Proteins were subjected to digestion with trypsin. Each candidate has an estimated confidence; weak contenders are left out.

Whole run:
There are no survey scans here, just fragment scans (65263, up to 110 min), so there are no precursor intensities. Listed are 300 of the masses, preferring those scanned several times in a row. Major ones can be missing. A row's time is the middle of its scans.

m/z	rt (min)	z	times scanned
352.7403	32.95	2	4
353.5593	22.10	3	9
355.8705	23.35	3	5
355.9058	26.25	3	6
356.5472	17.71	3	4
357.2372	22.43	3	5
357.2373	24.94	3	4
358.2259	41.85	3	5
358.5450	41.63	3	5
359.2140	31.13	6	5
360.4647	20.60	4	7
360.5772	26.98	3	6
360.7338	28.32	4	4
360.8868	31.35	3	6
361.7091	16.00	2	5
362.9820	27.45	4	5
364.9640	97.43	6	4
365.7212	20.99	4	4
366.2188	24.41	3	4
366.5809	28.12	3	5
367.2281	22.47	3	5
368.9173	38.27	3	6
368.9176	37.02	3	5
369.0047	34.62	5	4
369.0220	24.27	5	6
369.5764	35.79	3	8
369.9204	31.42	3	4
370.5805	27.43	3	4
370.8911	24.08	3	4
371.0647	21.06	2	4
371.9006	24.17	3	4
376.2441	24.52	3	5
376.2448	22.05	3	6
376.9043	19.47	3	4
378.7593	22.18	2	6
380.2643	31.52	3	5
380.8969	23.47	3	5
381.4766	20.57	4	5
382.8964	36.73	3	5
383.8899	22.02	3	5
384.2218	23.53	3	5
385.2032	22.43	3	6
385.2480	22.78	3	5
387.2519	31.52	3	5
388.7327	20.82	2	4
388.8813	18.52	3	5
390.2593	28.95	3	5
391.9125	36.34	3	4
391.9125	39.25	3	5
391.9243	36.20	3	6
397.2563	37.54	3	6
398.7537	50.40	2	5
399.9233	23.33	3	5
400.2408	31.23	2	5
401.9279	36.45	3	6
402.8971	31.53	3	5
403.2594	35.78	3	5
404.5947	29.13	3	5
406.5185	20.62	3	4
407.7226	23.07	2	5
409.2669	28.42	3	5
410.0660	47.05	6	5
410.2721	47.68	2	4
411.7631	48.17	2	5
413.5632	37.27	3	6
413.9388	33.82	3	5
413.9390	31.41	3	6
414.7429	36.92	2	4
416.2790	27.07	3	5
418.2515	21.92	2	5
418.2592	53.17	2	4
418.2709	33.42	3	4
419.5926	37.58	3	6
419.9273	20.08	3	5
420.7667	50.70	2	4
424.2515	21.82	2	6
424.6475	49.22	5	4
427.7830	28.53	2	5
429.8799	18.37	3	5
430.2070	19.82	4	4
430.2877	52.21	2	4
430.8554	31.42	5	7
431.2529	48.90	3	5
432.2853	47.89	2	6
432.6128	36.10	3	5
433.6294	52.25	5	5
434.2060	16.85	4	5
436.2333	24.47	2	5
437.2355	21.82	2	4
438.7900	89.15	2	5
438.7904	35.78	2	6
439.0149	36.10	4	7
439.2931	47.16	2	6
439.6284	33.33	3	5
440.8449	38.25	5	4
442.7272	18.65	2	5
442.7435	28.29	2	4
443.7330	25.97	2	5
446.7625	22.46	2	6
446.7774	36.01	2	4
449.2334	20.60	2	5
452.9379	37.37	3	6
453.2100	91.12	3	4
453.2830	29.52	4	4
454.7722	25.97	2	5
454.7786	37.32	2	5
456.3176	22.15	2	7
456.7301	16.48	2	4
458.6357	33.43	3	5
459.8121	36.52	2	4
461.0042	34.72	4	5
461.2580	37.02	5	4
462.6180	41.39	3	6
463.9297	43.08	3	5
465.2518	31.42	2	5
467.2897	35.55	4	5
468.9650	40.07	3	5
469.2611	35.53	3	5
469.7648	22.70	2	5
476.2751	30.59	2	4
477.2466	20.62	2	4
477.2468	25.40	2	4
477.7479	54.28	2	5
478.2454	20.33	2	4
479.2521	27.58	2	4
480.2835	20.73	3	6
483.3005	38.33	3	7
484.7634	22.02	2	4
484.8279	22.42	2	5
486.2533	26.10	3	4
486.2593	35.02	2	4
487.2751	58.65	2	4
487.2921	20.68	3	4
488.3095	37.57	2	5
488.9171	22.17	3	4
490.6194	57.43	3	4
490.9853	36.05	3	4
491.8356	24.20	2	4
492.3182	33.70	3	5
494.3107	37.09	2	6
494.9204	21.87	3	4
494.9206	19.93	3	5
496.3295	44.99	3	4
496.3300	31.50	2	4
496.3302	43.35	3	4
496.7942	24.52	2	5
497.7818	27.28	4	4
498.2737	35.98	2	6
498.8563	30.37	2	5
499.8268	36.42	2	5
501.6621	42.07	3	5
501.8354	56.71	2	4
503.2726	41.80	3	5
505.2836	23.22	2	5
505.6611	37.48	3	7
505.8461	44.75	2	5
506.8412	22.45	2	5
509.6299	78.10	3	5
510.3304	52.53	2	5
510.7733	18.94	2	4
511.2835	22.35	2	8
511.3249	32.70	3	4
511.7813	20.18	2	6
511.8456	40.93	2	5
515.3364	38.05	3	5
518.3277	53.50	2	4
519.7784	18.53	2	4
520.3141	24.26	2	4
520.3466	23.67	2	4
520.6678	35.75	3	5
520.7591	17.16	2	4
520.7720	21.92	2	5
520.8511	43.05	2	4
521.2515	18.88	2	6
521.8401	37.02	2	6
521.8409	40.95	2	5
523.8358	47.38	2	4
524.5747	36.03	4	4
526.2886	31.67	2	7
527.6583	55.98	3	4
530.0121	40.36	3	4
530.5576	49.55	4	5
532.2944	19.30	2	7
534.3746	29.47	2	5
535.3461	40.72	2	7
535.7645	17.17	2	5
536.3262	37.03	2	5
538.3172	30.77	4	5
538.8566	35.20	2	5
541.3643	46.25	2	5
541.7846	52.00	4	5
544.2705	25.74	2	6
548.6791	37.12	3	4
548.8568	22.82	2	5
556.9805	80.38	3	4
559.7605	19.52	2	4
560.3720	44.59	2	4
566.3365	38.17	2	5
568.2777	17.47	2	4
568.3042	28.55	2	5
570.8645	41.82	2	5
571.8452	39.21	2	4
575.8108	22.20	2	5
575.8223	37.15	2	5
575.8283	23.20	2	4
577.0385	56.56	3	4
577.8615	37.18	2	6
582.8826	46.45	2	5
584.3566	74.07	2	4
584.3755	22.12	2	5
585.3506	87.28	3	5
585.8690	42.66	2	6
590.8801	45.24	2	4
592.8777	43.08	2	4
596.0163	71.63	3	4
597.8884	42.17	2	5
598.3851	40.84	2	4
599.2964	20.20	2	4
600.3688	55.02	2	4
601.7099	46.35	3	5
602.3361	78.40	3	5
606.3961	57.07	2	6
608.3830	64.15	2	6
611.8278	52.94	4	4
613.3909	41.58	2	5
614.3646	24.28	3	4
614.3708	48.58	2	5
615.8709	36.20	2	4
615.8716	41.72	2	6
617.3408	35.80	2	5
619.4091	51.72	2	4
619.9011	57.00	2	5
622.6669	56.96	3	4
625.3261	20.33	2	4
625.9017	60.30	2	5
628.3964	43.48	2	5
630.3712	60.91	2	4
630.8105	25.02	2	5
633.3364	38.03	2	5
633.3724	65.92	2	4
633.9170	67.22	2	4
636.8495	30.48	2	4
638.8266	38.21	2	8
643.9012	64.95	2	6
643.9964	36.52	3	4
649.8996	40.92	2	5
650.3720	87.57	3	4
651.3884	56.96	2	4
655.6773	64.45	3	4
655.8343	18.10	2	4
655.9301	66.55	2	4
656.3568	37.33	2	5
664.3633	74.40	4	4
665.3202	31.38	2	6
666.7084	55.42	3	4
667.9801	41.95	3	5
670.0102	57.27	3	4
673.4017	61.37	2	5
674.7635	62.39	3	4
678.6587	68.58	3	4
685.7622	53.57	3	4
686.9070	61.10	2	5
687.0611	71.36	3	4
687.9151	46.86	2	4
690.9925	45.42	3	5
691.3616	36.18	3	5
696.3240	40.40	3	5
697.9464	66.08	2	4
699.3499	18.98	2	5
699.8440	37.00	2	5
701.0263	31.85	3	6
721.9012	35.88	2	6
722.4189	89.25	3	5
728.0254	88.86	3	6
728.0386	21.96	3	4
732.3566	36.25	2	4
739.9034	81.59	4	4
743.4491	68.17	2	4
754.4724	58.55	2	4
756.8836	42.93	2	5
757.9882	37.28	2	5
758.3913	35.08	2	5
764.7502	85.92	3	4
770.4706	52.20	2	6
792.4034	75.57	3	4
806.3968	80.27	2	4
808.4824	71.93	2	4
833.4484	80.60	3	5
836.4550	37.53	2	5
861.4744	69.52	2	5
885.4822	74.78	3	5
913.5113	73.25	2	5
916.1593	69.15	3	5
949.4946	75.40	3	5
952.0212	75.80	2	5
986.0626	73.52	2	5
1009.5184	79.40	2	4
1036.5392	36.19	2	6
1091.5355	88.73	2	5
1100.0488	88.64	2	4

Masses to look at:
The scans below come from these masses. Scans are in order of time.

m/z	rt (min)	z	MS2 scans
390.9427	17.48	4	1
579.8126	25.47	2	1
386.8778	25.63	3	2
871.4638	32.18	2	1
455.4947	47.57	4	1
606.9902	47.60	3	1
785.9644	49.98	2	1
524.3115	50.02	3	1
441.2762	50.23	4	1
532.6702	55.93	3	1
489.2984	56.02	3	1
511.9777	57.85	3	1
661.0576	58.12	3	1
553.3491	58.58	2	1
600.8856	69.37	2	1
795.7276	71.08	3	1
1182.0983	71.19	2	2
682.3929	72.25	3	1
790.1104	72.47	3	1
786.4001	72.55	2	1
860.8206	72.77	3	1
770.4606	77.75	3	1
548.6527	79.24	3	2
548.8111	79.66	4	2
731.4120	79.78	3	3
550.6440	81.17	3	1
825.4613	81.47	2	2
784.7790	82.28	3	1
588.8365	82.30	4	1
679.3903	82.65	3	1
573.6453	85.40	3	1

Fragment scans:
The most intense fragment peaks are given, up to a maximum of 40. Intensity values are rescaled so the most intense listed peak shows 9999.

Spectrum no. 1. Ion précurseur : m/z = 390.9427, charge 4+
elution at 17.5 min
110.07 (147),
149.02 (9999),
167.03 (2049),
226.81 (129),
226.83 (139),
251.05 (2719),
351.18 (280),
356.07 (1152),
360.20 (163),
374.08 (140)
ID: (+304.21)-SHGDYAEHGQR
Confidence: 0.60
Fragment annotation: 110.07 is immonium H | 351.18 is b4++ | 360.20 is y3

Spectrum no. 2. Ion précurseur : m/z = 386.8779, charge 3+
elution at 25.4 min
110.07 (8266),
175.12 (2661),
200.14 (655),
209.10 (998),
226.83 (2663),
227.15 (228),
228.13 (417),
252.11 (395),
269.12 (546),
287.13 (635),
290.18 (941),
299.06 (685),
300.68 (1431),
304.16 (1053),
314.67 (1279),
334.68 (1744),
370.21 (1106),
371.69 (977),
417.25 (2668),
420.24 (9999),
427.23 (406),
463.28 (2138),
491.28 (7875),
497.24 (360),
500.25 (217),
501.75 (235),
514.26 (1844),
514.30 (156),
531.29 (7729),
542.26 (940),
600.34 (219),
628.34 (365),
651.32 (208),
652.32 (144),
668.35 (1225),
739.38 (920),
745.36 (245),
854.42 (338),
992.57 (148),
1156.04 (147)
ID: (+304.21)-DAHNLER
Confidence: 0.99
Fragment annotation: 110.07 is immonium H | 175.12 is y1 | 200.14 is int(NL-CO) | 209.10 is int(AH) | 228.13 is int(NL) | 252.11 is int(HN) | 287.13 is y2-NH3 | 304.16 is y2 | 314.67 is b3++ | 334.68 is y5++ | 371.69 is b4++ | 417.25 is y3 | 420.24 is b1 | 463.28 is a2 | 491.28 is b2 | 514.26 is y4-NH3 | 531.29 is y4 | 600.34 is a3 | 628.34 is b3 | 651.32 is y5-NH3 | 668.35 is y5 | 739.38 is y6

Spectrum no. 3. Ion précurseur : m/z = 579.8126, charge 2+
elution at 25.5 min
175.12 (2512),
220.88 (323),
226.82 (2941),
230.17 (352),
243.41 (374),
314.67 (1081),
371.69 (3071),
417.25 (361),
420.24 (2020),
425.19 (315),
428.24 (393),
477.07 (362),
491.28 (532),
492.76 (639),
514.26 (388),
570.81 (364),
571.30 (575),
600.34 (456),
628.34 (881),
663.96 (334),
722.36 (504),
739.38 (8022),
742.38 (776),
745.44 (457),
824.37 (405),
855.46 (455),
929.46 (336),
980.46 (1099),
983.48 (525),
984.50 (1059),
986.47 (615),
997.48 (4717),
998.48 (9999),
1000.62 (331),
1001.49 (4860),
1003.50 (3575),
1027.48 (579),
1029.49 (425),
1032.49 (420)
Same neutral mass as scan 2, at another charge and at about the same time. Recurring here: that scan's b1, b2, b3, b4++, y1, y3 and y6.
ID: (+304.21)-DAHNLER
Confidence: 0.98
Fragment annotation: 175.12 is y1 | 371.69 is b4++ | 417.25 is y3 | 420.24 is b1 | 428.24 is b5++ | 491.28 is b2 | 492.76 is b6++ | 514.26 is y4-NH3 | 570.81 is precursor-H2O++ | 571.30 is precursor-NH3++ | 600.34 is a3 | 628.34 is b3 | 722.36 is y6-NH3 | 739.38 is y6 | 742.38 is b4 | 855.46 is b5 | 984.50 is b6

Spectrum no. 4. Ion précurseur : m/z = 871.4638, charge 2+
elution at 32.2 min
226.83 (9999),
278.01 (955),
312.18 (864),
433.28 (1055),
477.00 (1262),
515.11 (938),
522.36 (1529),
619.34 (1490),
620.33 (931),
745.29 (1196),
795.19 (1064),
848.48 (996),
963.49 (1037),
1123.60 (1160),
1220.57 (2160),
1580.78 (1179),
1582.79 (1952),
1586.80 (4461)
ID: (+304.21)-QADTNQ(+0.98)EQAK(+304.21)
Confidence: 0.30
Lower-ranked matches: (+304.21)-QADTN(+0.98)QEQAK(+304.21), probability 0.25; (+304.21)-QADTNQEQ(+0.98)AK(+304.21), probability 0.15
The site of the modification is ambiguous.
Fragment annotation for the first candidate: 433.28 is b1 | 522.36 is y2 | 619.34 is b3 | 963.49 is b6 | 1123.60 is y7 | 1220.57 is b8

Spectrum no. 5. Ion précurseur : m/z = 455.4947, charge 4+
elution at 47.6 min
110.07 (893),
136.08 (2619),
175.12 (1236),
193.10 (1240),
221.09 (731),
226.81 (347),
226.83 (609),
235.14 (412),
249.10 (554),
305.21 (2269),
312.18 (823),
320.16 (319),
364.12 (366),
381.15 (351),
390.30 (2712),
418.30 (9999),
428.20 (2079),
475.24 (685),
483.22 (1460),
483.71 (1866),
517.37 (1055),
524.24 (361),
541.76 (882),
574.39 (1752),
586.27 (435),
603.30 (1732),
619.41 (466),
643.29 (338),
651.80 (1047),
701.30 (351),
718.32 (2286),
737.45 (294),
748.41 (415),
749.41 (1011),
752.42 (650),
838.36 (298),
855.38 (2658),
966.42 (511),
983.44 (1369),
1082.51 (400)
ID: (+304.21)-LVGYVQHDQYHR
Confidence: 0.99
Fragment annotation: 110.07 is immonium H | 136.08 is immonium Y | 175.12 is y1 | 193.10 is int(GY-CO) | 221.09 is int(GY) | 305.21 is tag ion | 312.18 is y2 | 320.16 is int(VGY) | 381.15 is int(QHD) | 390.30 is a1 | 418.30 is b1 | 428.20 is y6++ | 475.24 is y3 | 483.22 is y7-H2O++ | 483.71 is y7-NH3++ | 517.37 is b2 | 541.76 is y8++ | 574.39 is b3 | 586.27 is y4-NH3 | 603.30 is y4 | 643.29 is y10-NH3++ | 651.80 is y10++ | 701.30 is y5-NH3 | 718.32 is y5 | 737.45 is b4 | 838.36 is y6-NH3 | 855.38 is y6 | 966.42 is y7-NH3 | 983.44 is y7 | 1082.51 is y8

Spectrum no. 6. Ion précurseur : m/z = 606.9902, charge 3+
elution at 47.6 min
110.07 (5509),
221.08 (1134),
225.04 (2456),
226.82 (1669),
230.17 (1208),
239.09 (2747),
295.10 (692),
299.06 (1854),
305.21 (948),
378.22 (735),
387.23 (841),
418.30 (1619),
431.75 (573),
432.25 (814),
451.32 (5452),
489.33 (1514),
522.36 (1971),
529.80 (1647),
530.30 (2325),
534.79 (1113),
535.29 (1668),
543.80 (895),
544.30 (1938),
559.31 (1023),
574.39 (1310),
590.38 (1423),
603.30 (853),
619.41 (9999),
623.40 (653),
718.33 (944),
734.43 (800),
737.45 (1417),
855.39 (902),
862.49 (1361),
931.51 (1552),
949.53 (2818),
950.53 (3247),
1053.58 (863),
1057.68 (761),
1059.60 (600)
The same neutral mass as scan 5, in a different charge state and at about the same time. Recurring here: scan 5's b1, b3, b4, y4, y5 and y6.
ID: (+304.21)-LVGYVQHDQYHR
Confidence: 0.99
Fragment annotation: 110.07 is immonium H | 305.21 is tag ion | 418.30 is b1 | 574.39 is b3 | 603.30 is y4 | 718.33 is y5 | 737.45 is b4 | 855.39 is y6

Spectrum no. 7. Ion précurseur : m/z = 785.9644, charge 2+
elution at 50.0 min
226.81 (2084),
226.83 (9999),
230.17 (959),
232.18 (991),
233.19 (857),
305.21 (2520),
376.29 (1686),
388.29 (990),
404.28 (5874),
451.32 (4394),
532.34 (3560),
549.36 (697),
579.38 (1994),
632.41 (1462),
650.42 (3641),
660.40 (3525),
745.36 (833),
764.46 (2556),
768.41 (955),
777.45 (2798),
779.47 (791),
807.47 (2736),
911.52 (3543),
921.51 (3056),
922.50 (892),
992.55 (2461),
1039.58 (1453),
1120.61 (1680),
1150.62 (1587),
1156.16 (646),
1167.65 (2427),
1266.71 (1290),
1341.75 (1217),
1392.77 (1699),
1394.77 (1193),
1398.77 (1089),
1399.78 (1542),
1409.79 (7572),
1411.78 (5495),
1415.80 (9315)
ID: (+304.21)-VQQFNAQK(+304.21)
Confidence: 0.99
Fragment annotation: 305.21 is tag ion | 376.29 is a1 | 404.28 is b1 | 451.32 is y1 | 532.34 is b2 | 579.38 is y2 | 632.41 is a3 | 650.42 is y3 | 660.40 is b3 | 764.46 is y4 | 777.45 is precursor-NH3++ | 779.47 is a4 | 807.47 is b4 | 911.52 is y5 | 921.51 is b5 | 992.55 is b6 | 1039.58 is y6 | 1120.61 is b7 | 1150.62 is y7-NH3 | 1167.65 is y7

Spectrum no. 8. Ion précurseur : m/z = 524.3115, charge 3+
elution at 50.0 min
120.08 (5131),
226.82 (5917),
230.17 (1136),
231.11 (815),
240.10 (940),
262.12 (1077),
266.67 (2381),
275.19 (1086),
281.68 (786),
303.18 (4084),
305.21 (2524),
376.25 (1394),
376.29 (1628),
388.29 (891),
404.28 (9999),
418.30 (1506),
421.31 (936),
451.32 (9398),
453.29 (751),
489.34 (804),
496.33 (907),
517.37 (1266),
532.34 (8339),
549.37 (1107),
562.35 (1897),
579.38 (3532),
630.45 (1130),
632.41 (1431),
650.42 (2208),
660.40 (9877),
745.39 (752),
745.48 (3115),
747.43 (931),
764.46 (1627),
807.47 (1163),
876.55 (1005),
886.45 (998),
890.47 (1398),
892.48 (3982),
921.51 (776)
The same neutral mass as scan 7, at another charge and at about the same time. The peaks in common include that scan's b2, b3, b4, b5, y1, y2, y3 and y4.
ID: (+304.21)-VQQFNAQK(+304.21)
Confidence: 0.99
Fragment annotation: 120.08 is immonium F | 262.12 is int(FN) | 281.68 is y2-NH3++ | 305.21 is tag ion | 376.29 is a1 | 404.28 is b1 | 451.32 is y1 | 532.34 is b2 | 562.35 is y2-NH3 | 579.38 is y2 | 632.41 is a3 | 650.42 is y3 | 660.40 is b3 | 747.43 is y4-NH3 | 764.46 is y4 | 807.47 is b4 | 921.51 is b5

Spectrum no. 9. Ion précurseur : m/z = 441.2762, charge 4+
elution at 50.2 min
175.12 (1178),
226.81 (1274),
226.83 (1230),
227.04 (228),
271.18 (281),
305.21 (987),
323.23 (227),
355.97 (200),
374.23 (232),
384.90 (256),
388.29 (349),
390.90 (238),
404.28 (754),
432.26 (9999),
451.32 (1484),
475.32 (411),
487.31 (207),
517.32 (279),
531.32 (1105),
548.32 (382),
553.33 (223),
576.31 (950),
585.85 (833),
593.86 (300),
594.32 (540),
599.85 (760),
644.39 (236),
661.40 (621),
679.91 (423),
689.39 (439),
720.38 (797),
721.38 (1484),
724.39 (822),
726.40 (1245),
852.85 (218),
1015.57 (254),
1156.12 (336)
ID: (+304.21)-VATSLREHIK(+304.21)
Confidence: 0.99
Fragment annotation: 305.21 is tag ion | 404.28 is b1 | 451.32 is y1 | 475.32 is b2 | 531.32 is b7++ | 593.86 is y7++ | 599.85 is b8++ | 644.39 is y8++ | 679.91 is y9++

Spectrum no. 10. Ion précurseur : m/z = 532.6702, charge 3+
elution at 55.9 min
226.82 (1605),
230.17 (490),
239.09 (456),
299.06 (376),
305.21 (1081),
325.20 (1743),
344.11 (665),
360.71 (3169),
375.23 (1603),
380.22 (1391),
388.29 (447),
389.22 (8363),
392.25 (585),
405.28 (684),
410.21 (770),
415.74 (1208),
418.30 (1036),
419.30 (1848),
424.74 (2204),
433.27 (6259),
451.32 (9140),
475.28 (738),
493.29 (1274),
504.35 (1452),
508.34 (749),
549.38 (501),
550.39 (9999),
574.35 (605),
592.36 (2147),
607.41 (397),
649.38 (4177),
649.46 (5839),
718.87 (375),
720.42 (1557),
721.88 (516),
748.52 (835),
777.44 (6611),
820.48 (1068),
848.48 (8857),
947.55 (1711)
ID: (+304.21)-STVGAGAVVVK(+304.21)
Confidence: 0.99
Fragment annotation: 305.21 is tag ion | 392.25 is b1 | 451.32 is y1 | 475.28 is b2-H2O | 493.29 is b2 | 550.39 is y2 | 574.35 is b3-H2O | 592.36 is b3 | 649.38 is b4 | 649.46 is y3 | 720.42 is b5 | 748.52 is y4 | 777.44 is b6 | 820.48 is a7 | 848.48 is b7 | 947.55 is b8

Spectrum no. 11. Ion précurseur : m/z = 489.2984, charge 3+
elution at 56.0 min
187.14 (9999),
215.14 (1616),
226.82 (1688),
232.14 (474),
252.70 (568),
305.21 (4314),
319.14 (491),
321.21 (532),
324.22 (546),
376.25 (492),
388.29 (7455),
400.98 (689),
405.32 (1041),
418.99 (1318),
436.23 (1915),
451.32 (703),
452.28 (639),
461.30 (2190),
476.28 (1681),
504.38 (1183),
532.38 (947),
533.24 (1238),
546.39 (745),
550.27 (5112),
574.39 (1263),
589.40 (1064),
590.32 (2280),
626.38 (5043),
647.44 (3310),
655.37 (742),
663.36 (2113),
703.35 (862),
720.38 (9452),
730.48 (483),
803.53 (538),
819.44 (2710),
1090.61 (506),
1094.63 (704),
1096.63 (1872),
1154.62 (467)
ID: TIK(+304.21)VGINGFGR
Confidence: 0.99
Fragment annotation: 187.14 is a2 | 215.14 is b2 | 232.14 is y2 | 305.21 is tag ion | 319.14 is int(NGF) | 324.22 is b3++ | 436.23 is y4 | 533.24 is y5-NH3 | 546.39 is int(IK(+304.21)) | 550.27 is y5 | 589.40 is int(K(+304.21)VG) | 626.38 is y9++ | 647.44 is b3 | 663.36 is y6 | 703.35 is y7-NH3 | 720.38 is y7 | 803.53 is b5 | 819.44 is y8

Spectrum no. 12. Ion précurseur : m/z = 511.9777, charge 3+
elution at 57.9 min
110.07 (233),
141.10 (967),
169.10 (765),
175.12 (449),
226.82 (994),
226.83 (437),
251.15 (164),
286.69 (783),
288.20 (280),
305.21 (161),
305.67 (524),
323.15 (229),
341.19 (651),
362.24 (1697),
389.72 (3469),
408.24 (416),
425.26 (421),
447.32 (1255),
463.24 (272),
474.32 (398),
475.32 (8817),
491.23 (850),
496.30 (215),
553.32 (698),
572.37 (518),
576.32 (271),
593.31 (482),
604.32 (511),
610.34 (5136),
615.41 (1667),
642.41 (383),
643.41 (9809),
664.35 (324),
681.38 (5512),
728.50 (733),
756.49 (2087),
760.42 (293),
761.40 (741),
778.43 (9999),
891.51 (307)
ID: (+304.21)-GIPALPAGGAHIR
Confidence: 0.99
Fragment annotation: 110.07 is immonium H | 141.10 is int(PA-CO) | 169.10 is int(PA) | 175.12 is y1 | 251.15 is int(HI) | 288.20 is y2 | 305.21 is tag ion | 305.67 is y6++ | 323.15 is int(GGAH) | 341.19 is y7++ | 362.24 is b1 | 389.72 is y8++ | 408.24 is y3-NH3 | 425.26 is y3 | 447.32 is a2 | 475.32 is b2 | 491.23 is int(PAGGAH) | 496.30 is y4 | 553.32 is y5 | 572.37 is b3 | 593.31 is y6-NH3 | 610.34 is y6 | 615.41 is a4 | 643.41 is b4 | 664.35 is y7-NH3 | 681.38 is y7 | 728.50 is a5 | 756.49 is b5 | 761.40 is y8-NH3 | 778.43 is y8 | 891.51 is y9

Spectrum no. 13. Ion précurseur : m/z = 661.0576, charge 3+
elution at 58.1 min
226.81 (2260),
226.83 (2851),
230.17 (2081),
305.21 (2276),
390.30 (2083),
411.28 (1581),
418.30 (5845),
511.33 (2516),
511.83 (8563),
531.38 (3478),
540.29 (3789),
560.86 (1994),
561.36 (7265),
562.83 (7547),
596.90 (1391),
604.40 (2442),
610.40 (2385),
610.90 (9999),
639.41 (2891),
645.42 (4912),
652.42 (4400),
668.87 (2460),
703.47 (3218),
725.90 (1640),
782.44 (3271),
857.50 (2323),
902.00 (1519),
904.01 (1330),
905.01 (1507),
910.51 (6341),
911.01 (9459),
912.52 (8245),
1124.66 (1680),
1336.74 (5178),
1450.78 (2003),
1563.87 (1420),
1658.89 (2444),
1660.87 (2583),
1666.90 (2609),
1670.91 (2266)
ID: (+304.21)-ILNPDSSETLK(+304.21)R
Confidence: 0.99
Fragment annotation: 305.21 is tag ion | 390.30 is a1 | 411.28 is y4++ | 418.30 is b1 | 531.38 is b2 | 562.83 is y7++ | 645.42 is b3 | 668.87 is y9++ | 725.90 is y10++ | 782.44 is y11++ | 857.50 is b5 | 1124.66 is y7 | 1336.74 is y9 | 1450.78 is y10 | 1563.87 is y11

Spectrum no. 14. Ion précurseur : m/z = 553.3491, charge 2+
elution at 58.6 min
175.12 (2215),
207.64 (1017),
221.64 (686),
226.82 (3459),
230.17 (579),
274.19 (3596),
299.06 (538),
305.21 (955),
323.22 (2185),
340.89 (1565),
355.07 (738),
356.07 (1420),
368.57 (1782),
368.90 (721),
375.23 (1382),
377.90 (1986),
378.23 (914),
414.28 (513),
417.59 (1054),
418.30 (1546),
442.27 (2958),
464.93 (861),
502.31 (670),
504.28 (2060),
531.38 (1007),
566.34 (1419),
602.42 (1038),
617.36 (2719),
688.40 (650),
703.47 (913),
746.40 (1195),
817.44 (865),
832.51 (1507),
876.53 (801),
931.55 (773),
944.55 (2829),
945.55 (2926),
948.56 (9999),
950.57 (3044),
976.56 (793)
ID: (+304.21)-LLATEVR
Confidence: 0.85
Fragment annotation: 175.12 is y1 | 274.19 is y2 | 305.21 is tag ion | 418.30 is b1 | 504.28 is y4 | 531.38 is b2 | 602.42 is b3 | 688.40 is y6 | 703.47 is b4 | 832.51 is b5

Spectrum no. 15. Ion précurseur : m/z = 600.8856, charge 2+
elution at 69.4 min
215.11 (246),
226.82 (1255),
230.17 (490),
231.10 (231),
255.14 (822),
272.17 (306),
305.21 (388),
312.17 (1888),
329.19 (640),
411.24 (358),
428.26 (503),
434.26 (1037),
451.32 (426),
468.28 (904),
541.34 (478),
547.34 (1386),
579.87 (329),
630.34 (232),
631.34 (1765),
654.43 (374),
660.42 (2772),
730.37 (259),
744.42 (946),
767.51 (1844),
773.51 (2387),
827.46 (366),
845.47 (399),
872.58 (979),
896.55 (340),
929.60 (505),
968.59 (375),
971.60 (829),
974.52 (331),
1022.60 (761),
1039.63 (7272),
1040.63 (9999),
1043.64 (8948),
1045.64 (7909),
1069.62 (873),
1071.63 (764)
ID: (+304.21)-ELILVGPR
Confidence: 0.99
Fragment annotation: 255.14 is y2-NH3 | 272.17 is y2 | 305.21 is tag ion | 312.17 is y3-NH3 | 329.19 is y3 | 411.24 is y4-NH3 | 428.26 is y4 | 434.26 is b1 | 541.34 is y5 | 547.34 is b2 | 654.43 is y6 | 660.42 is b3 | 767.51 is y7 | 773.51 is b4 | 872.58 is b5 | 929.60 is b6

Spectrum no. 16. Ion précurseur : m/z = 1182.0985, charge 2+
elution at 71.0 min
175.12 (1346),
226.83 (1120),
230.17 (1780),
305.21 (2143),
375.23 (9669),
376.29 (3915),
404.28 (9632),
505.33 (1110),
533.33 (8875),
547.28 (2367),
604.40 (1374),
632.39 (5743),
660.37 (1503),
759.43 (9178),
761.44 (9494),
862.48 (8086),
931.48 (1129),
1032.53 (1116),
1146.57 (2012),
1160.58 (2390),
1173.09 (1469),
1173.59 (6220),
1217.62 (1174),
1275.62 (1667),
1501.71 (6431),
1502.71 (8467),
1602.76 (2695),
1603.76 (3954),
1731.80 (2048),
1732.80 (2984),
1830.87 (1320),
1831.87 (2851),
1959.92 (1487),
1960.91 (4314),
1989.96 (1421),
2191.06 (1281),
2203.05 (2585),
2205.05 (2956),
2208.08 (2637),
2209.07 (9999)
ID: (+304.21)-VEVETPEENTGDVIGDLSR
Confidence: 0.99
Fragment annotation: 175.12 is y1 | 305.21 is tag ion | 375.23 is y3 | 376.29 is a1 | 404.28 is b1 | 505.33 is a2 | 533.33 is b2 | 547.28 is y5 | 604.40 is a3 | 632.39 is b3 | 660.37 is y6 | 759.43 is y7 | 761.44 is b4 | 862.48 is b5 | 931.48 is y9 | 1032.53 is y10 | 1146.57 is y11 | 1173.09 is precursor-H2O++ | 1173.59 is precursor-NH3++ | 1217.62 is b8 | 1275.62 is y12 | 1501.71 is y14 | 1502.71 is y14 iso1 | 1602.76 is y15 | 1603.76 is y15 iso1 | 1731.80 is y16 | 1732.80 is y16 iso1 | 1830.87 is y17 | 1831.87 is y17 iso1 | 1959.92 is y18

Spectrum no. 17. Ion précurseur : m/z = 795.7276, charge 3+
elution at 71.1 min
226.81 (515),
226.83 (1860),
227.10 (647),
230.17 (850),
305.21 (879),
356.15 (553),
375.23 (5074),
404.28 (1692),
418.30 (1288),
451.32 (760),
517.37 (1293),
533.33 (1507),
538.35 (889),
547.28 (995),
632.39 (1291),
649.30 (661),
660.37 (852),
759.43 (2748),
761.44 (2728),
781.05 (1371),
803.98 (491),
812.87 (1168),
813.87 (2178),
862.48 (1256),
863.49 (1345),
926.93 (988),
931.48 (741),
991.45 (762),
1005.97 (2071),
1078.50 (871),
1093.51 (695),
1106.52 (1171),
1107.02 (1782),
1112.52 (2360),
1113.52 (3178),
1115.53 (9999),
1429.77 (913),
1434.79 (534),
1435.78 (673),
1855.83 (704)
Compared with scan 16, this peptide measures about 21.98 Da heavier. Recurring here: scan 16's b3, b4, b5, y3, y5, y6, y7 and y9.
ID: (+304.21)-VEVETPEENTGDVIGDLSR + a sodium ion in place of a proton (+21.982 Da) (site open)
Confidence: 0.90
Fragment annotation: 305.21 is tag ion | 375.23 is y3 | 404.28 is b1 | 533.33 is b2 | 547.28 is y5 | 632.39 is b3 | 649.30 is y12++ | 660.37 is y6 | 759.43 is y7 | 761.44 is b4 | 812.87 is y15++ | 862.48 is b5 | 863.49 is b5 iso1 | 926.93 is y17++ | 931.48 is y9 | 991.45 is y18++

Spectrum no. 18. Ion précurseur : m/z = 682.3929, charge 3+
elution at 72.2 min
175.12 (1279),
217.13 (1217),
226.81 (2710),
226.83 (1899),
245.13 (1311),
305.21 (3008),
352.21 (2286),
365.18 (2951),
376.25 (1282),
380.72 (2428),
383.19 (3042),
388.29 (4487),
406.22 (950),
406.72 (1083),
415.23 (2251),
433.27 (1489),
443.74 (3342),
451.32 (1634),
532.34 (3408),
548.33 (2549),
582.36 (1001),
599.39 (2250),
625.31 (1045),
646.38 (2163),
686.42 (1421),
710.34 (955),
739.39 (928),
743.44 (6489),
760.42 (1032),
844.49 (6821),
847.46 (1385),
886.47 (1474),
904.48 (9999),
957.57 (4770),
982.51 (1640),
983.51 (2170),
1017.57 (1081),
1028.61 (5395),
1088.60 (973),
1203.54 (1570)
ID: (+304.21)-AGVNGGSGIALTGSPITLR
Confidence: 0.99
Fragment annotation: 175.12 is y1 | 305.21 is tag ion | 376.25 is b1 | 433.27 is b2 | 532.34 is b3 | 582.36 is y5-NH3 | 599.39 is y5 | 646.38 is b4 | 686.42 is y6 | 743.44 is y7 | 760.42 is b6 | 844.49 is y8 | 847.46 is b7 | 886.47 is b8-H2O | 904.48 is b8 | 957.57 is y9 | 1017.57 is b9 | 1028.61 is y10 | 1088.60 is b10

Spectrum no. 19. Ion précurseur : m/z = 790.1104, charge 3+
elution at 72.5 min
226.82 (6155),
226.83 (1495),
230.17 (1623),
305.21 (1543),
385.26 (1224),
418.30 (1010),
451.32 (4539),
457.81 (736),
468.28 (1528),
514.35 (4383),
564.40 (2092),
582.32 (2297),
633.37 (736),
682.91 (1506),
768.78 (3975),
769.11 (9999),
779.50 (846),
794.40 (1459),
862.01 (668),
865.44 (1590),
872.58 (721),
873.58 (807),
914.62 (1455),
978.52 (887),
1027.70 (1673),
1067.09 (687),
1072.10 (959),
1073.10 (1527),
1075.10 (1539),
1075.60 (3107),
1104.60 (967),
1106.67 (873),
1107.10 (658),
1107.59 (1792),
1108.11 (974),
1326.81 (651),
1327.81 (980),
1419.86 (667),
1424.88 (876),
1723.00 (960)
ID: (+304.21)-YNPDALM(+15.99)TDLPK(+304.21)PLR
Confidence: 0.99
Fragment annotation: 305.21 is tag ion | 385.26 is y3 | 457.81 is y5++ | 468.28 is b1 | 514.35 is y6++ | 582.32 is b2 | 768.78 is precursor-CH4SO+++ | 769.11 is precursor-CH4SO+++ iso1 | 794.40 is b4 | 865.44 is b5 | 914.62 is y5 | 978.52 is b6 | 1027.70 is y6 | 1326.81 is y9-CH4SO | 1327.81 is y9-CH4SO iso1 | 1723.00 is y13-CH4SO

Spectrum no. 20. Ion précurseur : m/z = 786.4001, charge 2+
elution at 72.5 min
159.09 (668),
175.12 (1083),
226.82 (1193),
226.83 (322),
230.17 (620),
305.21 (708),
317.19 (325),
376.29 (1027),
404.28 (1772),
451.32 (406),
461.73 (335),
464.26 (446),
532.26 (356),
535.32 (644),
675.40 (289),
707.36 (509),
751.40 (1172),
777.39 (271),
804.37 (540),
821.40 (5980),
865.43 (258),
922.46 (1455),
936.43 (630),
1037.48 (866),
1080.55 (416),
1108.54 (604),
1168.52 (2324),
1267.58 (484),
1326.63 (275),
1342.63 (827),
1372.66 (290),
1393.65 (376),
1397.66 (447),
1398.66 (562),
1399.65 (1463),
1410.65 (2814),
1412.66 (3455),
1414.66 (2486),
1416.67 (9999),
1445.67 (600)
ID: (+304.21)-VMTDNGWFAAR
Confidence: 0.99
Fragment annotation: 159.09 is immonium W | 175.12 is y1 | 305.21 is tag ion | 317.19 is y3 | 376.29 is a1 | 404.28 is b1 | 464.26 is y4 | 535.32 is b2 | 707.36 is y6 | 751.40 is b4 | 777.39 is precursor-H2O++ | 804.37 is y7-NH3 | 821.40 is y7 | 865.43 is b5 | 922.46 is b6 | 936.43 is y8 | 1037.48 is y9 | 1080.55 is a7 | 1108.54 is b7 | 1168.52 is y10 | 1326.63 is b9

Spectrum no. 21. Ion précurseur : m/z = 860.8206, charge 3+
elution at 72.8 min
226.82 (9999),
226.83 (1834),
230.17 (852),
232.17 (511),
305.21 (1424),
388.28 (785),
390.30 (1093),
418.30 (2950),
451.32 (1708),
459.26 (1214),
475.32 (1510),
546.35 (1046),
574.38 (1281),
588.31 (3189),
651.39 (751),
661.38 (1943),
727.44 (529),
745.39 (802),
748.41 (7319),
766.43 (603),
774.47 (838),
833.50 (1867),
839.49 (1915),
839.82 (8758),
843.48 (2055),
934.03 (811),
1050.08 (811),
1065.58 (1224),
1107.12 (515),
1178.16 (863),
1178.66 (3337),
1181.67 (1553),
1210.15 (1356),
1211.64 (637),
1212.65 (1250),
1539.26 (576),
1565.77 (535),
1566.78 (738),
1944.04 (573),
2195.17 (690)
ID: (+304.21)-IGVSFQELGM(+15.99)K(+304.21)DEAK(+304.21)
Confidence: 0.99
Fragment annotation: 305.21 is tag ion | 390.30 is a1 | 418.30 is b1 | 451.32 is y1 | 475.32 is b2 | 574.38 is b3 | 651.39 is y3 | 748.41 is y4-H2O | 766.43 is y4 | 839.49 is precursor-CH4SO+++ | 1065.58 is b7 | 1178.66 is b8

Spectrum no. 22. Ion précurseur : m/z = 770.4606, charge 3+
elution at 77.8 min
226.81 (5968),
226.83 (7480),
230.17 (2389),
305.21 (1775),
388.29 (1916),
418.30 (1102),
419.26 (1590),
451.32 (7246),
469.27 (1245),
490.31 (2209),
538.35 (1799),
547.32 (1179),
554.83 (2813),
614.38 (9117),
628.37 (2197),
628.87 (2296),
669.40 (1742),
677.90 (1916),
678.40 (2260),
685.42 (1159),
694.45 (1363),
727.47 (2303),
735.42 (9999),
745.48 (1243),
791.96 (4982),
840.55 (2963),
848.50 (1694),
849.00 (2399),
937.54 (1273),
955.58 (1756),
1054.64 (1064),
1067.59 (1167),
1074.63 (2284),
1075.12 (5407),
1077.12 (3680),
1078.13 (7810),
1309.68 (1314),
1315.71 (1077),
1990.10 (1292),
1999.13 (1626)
ID: (+304.21)-NQK(+304.21)EFVDLIYK(+304.21)
Confidence: 0.99
Fragment annotation: 305.21 is tag ion | 419.26 is b1 | 451.32 is y1 | 490.31 is b3++ | 547.32 is b2 | 554.83 is b4++ | 614.38 is y2 | 628.37 is b5++ | 628.87 is b5++ iso1 | 677.90 is b6++ | 678.40 is b6++ iso1 | 727.47 is y3 | 735.42 is b7++ | 791.96 is b8++ | 840.55 is y4 | 848.50 is b9++ | 849.00 is b9++ iso1 | 937.54 is y10-NH3++ | 955.58 is y5 | 1054.64 is y6

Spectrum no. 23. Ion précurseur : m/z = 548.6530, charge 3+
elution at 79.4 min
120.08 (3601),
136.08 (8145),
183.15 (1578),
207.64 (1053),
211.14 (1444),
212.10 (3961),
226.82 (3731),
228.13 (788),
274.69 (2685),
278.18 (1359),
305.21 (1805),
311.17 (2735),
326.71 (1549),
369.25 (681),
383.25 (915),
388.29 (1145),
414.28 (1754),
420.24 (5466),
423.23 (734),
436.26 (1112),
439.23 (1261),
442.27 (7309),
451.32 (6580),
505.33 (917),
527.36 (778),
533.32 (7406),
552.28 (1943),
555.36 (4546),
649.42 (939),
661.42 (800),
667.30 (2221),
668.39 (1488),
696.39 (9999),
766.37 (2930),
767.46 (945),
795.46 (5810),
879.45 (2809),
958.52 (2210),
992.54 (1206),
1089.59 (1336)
ID: (+304.21)-HLPLIVDEFTR
Confidence: 0.99
Fragment annotation: 120.08 is immonium F | 278.18 is b2++ | 305.21 is tag ion | 326.71 is b3++ | 383.25 is b4++ | 414.28 is a1 | 423.23 is y3 | 442.27 is b1 | 527.36 is a2 | 552.28 is y4 | 555.36 is b2 | 667.30 is y5 | 766.37 is y6 | 879.45 is y7 | 992.54 is y8 | 1089.59 is y9
Looks chimeric with: (+304.21)-DIYVYPNVQFTPK(+304.21), charge 4, m/z 548.81; its peaks: 451.32 is y1 | 533.32 is b2 | 649.42 is y3 | 696.39 is b3 | 795.46 is b4 | 958.52 is b5

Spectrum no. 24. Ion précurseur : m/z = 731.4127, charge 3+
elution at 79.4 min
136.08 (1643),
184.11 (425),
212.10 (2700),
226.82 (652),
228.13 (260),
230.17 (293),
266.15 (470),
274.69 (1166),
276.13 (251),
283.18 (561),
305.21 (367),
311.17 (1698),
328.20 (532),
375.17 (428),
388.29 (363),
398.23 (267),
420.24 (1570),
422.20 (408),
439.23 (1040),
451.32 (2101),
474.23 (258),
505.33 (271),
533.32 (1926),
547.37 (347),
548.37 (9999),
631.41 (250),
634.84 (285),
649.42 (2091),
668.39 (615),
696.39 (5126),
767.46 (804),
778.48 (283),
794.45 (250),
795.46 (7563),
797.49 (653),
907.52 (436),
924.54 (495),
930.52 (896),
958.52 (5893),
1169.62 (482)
ID: (+304.21)-DIYVYPNVQFTPK(+304.21)
Confidence: 0.99
Fragment annotation: 136.08 is immonium Y | 184.11 is int(PN-CO) | 212.10 is int(PN) | 228.13 is int(VQ) | 274.69 is y2++ | 276.13 is int(QF) | 305.21 is tag ion | 311.17 is int(PNV) | 375.17 is int(YPN) | 420.24 is b1 | 439.23 is int(PNVQ) | 451.32 is y1 | 474.23 is int(VYPN) | 505.33 is a2 | 533.32 is b2 | 548.37 is y2 | 631.41 is y3-H2O | 649.42 is y3 | 668.39 is a3 | 696.39 is b3 | 767.46 is a4 | 778.48 is y4-H2O | 795.46 is b4 | 907.52 is y5-NH3 | 924.54 is y5 | 930.52 is a5 | 958.52 is b5 | 1169.62 is b7

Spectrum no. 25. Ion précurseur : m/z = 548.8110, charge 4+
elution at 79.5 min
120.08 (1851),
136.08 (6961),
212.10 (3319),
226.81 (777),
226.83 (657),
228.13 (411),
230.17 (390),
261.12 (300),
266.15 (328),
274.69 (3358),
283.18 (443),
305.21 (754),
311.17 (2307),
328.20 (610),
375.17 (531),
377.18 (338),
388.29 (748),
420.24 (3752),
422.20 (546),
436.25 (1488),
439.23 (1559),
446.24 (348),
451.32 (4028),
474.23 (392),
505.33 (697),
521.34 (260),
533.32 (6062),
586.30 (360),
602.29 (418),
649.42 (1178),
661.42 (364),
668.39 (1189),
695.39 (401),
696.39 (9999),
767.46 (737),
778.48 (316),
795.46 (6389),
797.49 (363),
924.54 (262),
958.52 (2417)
The same neutral mass as scan 24, at another charge and at about the same time. The peaks in common include that scan's b2, b3, b4, b5, y1, y2++, y3 and y5.
ID: (+304.21)-DIYVYPNVQFTPK(+304.21)
Confidence: 0.99
Fragment annotation: 120.08 is immonium F | 136.08 is immonium Y | 212.10 is int(PN) | 228.13 is int(VQ) | 261.12 is int(YP) | 274.69 is y2++ | 305.21 is tag ion | 311.17 is int(PNV) | 375.17 is int(YPN) | 377.18 is int(QFT) | 420.24 is b1 | 439.23 is int(PNVQ) | 451.32 is y1 | 474.23 is int(VYPN) | 505.33 is a2 | 533.32 is b2 | 586.30 is int(PNVQF) | 649.42 is y3 | 668.39 is a3 | 696.39 is b3 | 767.46 is a4 | 778.48 is y4-H2O | 795.46 is b4 | 924.54 is y5 | 958.52 is b5

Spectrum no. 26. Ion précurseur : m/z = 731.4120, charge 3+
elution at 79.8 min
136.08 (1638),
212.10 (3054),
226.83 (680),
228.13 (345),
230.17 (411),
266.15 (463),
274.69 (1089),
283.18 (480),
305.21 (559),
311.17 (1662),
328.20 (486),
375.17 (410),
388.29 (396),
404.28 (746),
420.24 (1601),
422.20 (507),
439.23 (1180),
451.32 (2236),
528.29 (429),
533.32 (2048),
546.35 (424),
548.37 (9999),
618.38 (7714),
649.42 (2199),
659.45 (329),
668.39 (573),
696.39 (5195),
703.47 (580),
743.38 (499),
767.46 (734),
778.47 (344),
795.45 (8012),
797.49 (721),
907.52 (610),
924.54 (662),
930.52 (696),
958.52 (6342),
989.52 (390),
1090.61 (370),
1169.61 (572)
Same neutral mass as scan 25, in a different charge state and at about the same time. Shared peaks include that scan's b2, b3, b4, b5, y1, y2++, y3 and y5.
ID: (+304.21)-DIYVYPNVQFTPK(+304.21)
Confidence: 0.99
Fragment annotation: 136.08 is immonium Y | 212.10 is int(PN) | 228.13 is int(VQ) | 274.69 is y2++ | 305.21 is tag ion | 311.17 is int(PNV) | 375.17 is int(YPN) | 420.24 is b1 | 439.23 is int(PNVQ) | 451.32 is y1 | 533.32 is b2 | 548.37 is y2 | 649.42 is y3 | 668.39 is a3 | 696.39 is b3 | 767.46 is a4 | 778.47 is y4-H2O | 795.45 is b4 | 907.52 is y5-NH3 | 924.54 is y5 | 930.52 is a5 | 958.52 is b5 | 1169.61 is b7

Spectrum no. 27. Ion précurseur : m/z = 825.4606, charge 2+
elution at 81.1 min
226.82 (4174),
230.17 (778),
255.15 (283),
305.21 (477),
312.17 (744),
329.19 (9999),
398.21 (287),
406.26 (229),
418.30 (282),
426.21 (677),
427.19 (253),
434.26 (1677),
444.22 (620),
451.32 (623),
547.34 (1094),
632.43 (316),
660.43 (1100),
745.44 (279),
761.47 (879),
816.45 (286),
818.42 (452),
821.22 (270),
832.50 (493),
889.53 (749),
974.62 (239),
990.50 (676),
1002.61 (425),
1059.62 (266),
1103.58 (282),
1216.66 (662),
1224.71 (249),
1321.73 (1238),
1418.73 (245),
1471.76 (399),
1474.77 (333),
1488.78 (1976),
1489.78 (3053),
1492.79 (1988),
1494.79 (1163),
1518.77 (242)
ID: (+304.21)-ELLTAGLGFN(+0.98)GPR
Confidence: 0.99
Fragment annotation: 255.15 is y2-NH3 | 305.21 is tag ion | 312.17 is y3-NH3 | 329.19 is y3 | 406.26 is a1 | 426.21 is y4-H2O | 427.19 is y4-NH3 | 434.26 is b1 | 444.22 is y4 | 547.34 is b2 | 632.43 is a3 | 660.43 is b3 | 761.47 is b4 | 816.45 is precursor-H2O++ | 818.42 is y8 | 832.50 is b5 | 889.53 is b6 | 974.62 is a7 | 990.50 is y10 | 1002.61 is b7 | 1059.62 is b8 | 1103.58 is y11 | 1216.66 is y12 | 1321.73 is b10

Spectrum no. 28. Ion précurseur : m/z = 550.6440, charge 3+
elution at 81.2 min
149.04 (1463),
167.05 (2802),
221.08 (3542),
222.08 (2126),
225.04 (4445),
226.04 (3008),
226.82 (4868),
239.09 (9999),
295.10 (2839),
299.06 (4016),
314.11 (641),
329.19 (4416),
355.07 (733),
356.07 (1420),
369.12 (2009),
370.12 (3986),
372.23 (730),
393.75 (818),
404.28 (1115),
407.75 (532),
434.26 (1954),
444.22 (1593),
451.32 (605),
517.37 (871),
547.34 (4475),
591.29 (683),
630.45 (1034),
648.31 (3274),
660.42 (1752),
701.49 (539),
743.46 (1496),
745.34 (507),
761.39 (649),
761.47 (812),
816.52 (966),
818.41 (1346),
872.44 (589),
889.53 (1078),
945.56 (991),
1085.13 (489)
Same neutral mass as scan 27, at another charge and at about the same time. The peaks in common include that scan's b1, b2, b3, b4, b6, y3, y4 and y8.
ID: (+304.21)-ELLTAGLGFN(+0.98)GPR
Confidence: 0.99
Fragment annotation: 329.19 is y3 | 434.26 is b1 | 444.22 is y4 | 547.34 is b2 | 591.29 is y5 | 648.31 is y6 | 660.42 is b3 | 743.46 is b4-H2O | 761.39 is y7 | 761.47 is b4 | 818.41 is y8 | 889.53 is b6

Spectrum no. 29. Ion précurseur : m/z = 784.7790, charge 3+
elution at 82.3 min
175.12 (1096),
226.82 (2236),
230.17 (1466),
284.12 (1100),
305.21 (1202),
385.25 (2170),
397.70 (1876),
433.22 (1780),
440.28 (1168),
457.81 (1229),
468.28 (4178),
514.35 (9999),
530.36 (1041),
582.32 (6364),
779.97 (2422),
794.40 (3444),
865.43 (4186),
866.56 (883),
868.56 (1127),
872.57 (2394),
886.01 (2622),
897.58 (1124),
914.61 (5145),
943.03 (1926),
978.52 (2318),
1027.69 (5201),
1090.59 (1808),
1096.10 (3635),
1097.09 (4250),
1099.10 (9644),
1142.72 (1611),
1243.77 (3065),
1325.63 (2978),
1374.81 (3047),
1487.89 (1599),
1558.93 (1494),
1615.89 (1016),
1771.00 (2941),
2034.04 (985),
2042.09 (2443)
Relative to scan 19, this peptide measures about 15.99 Da lighter. The peaks in common include scan 19's b4, b5, b6, y3, y5, y5++, y6 and y6++.
ID: (+304.21)-YNPDALMTDLPK(+304.21)PLR
Confidence: 0.99
Fragment annotation: 175.12 is y1 | 284.12 is int(PDA) | 305.21 is tag ion | 385.25 is y3 | 440.28 is a1 | 457.81 is y5++ | 468.28 is b1 | 514.35 is y6++ | 530.36 is int(PK(+304.21)) | 582.32 is b2 | 779.97 is y11++ | 794.40 is b4 | 865.43 is b5 | 886.01 is y13++ | 897.58 is y5-NH3 | 914.61 is y5 | 943.03 is y14++ | 978.52 is b6 | 1027.69 is y6 | 1142.72 is y7 | 1243.77 is y8 | 1325.63 is b9 | 1374.81 is y9 | 1487.89 is y10 | 1558.93 is y11 | 1771.00 is y13

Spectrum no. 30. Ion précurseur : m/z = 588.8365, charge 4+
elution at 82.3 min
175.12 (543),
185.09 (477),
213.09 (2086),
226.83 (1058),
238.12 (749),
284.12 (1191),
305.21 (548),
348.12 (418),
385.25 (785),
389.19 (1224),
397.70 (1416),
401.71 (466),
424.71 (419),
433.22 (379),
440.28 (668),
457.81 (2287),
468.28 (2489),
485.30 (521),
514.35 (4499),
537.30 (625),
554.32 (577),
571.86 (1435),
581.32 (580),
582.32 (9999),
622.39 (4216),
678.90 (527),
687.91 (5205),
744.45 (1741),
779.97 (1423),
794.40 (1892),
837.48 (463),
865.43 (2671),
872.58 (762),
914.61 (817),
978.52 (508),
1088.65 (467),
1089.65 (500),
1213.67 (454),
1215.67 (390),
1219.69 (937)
Same neutral mass as scan 29, in a different charge state and at about the same time. The peaks in common include scan 29's b5, b6, y1, y3, y5, y5++, y6++ and y11++.
ID: (+304.21)-YNPDALMTDLPK(+304.21)PLR
Confidence: 0.99
Fragment annotation: 175.12 is y1 | 185.09 is int(PD-CO) | 213.09 is int(PD) | 284.12 is int(PDA) | 305.21 is tag ion | 348.12 is int(MTD) | 385.25 is y3 | 440.28 is a1 | 457.81 is y5++ | 468.28 is b1 | 514.35 is y6++ | 554.32 is a2 | 571.86 is y7++ | 582.32 is b2 | 622.39 is y8++ | 678.90 is y9-H2O++ | 687.91 is y9++ | 744.45 is y10++ | 779.97 is y11++ | 794.40 is b4 | 837.48 is y12++ | 865.43 is b5 | 914.61 is y5 | 978.52 is b6

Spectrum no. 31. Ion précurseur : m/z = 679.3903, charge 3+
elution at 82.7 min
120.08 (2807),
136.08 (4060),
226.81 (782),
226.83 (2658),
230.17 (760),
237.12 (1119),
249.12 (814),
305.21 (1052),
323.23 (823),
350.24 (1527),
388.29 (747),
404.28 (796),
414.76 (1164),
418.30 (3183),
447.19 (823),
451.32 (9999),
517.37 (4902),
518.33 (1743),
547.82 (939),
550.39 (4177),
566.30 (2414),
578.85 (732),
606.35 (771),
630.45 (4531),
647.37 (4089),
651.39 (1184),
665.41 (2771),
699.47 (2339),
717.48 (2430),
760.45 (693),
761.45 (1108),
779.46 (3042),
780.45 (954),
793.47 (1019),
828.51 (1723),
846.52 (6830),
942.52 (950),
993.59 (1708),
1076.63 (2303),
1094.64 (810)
ID: (+304.21)-IVISEFTYNDVK(+304.21)
Confidence: 0.99
Fragment annotation: 120.08 is immonium F | 136.08 is immonium Y | 249.12 is int(FT) | 305.21 is tag ion | 418.30 is b1 | 451.32 is y1 | 517.37 is b2 | 550.39 is y2 | 630.45 is b3 | 665.41 is y3 | 699.47 is b4-H2O | 717.48 is b4 | 761.45 is y4-H2O | 779.46 is y4 | 828.51 is b5-H2O | 846.52 is b5 | 942.52 is y5 | 993.59 is b6 | 1076.63 is b7-H2O | 1094.64 is b7

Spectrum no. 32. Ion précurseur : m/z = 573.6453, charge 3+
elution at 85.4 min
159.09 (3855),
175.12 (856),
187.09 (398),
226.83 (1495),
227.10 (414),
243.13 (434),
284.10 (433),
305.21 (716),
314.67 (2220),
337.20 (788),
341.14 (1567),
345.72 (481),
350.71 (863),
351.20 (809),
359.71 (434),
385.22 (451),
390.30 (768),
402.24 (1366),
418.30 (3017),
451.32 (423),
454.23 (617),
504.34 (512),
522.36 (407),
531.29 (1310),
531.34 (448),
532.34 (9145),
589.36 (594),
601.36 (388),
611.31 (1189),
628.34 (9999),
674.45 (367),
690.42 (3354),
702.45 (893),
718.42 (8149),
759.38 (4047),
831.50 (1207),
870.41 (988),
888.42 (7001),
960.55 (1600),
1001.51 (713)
ID: (+304.21)-INWLEMPENIR
Confidence: 0.99
Fragment annotation: 159.09 is immonium W | 175.12 is y1 | 227.10 is int(PE) | 243.13 is int(LE) | 305.21 is tag ion | 314.67 is y5++ | 341.14 is int(PEN) | 385.22 is y3-NH3 | 390.30 is a1 | 402.24 is y3 | 418.30 is b1 | 454.23 is int(PENI) | 504.34 is a2 | 531.29 is y4 | 532.34 is b2 | 611.31 is y5-NH3 | 628.34 is y5 | 690.42 is a3 | 718.42 is b3 | 759.38 is y6 | 831.50 is b4 | 870.41 is y7-H2O | 888.42 is y7 | 960.55 is b5 | 1001.51 is y8

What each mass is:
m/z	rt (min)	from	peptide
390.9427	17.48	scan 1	(+304.21)-SHGDYAEHGQR (uncertain)
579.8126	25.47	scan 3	(+304.21)-DAHNLER
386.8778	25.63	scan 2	(+304.21)-DAHNLER
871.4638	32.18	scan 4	(+304.21)-QADTNQ(+0.98)EQAK(+304.21) (only a guess)
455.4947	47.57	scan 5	(+304.21)-LVGYVQHDQYHR
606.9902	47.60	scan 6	(+304.21)-LVGYVQHDQYHR
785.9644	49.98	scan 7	(+304.21)-VQQFNAQK(+304.21)
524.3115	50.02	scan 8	(+304.21)-VQQFNAQK(+304.21)
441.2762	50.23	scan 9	(+304.21)-VATSLREHIK(+304.21)
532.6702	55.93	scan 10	(+304.21)-STVGAGAVVVK(+304.21)
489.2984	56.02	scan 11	TIK(+304.21)VGINGFGR
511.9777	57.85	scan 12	(+304.21)-GIPALPAGGAHIR
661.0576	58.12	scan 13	(+304.21)-ILNPDSSETLK(+304.21)R
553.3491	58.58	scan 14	(+304.21)-LLATEVR
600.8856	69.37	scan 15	(+304.21)-ELILVGPR
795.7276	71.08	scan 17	(+304.21)-VEVETPEENTGDVIGDLSR + a sodium ion in place of a proton (+21.982 Da) (site open)
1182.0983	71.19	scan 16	(+304.21)-VEVETPEENTGDVIGDLSR
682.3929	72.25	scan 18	(+304.21)-AGVNGGSGIALTGSPITLR
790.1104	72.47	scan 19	(+304.21)-YNPDALM(+15.99)TDLPK(+304.21)PLR
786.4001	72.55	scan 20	(+304.21)-VMTDNGWFAAR
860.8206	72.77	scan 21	(+304.21)-IGVSFQELGM(+15.99)K(+304.21)DEAK(+304.21)
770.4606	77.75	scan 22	(+304.21)-NQK(+304.21)EFVDLIYK(+304.21)
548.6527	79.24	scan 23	(+304.21)-HLPLIVDEFTR
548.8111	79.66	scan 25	(+304.21)-DIYVYPNVQFTPK(+304.21)
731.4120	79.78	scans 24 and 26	(+304.21)-DIYVYPNVQFTPK(+304.21)
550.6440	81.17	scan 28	(+304.21)-ELLTAGLGFN(+0.98)GPR
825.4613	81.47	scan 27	(+304.21)-ELLTAGLGFN(+0.98)GPR
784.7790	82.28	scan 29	(+304.21)-YNPDALMTDLPK(+304.21)PLR
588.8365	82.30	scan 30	(+304.21)-YNPDALMTDLPK(+304.21)PLR
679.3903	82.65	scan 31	(+304.21)-IVISEFTYNDVK(+304.21)
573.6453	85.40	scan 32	(+304.21)-INWLEMPENIR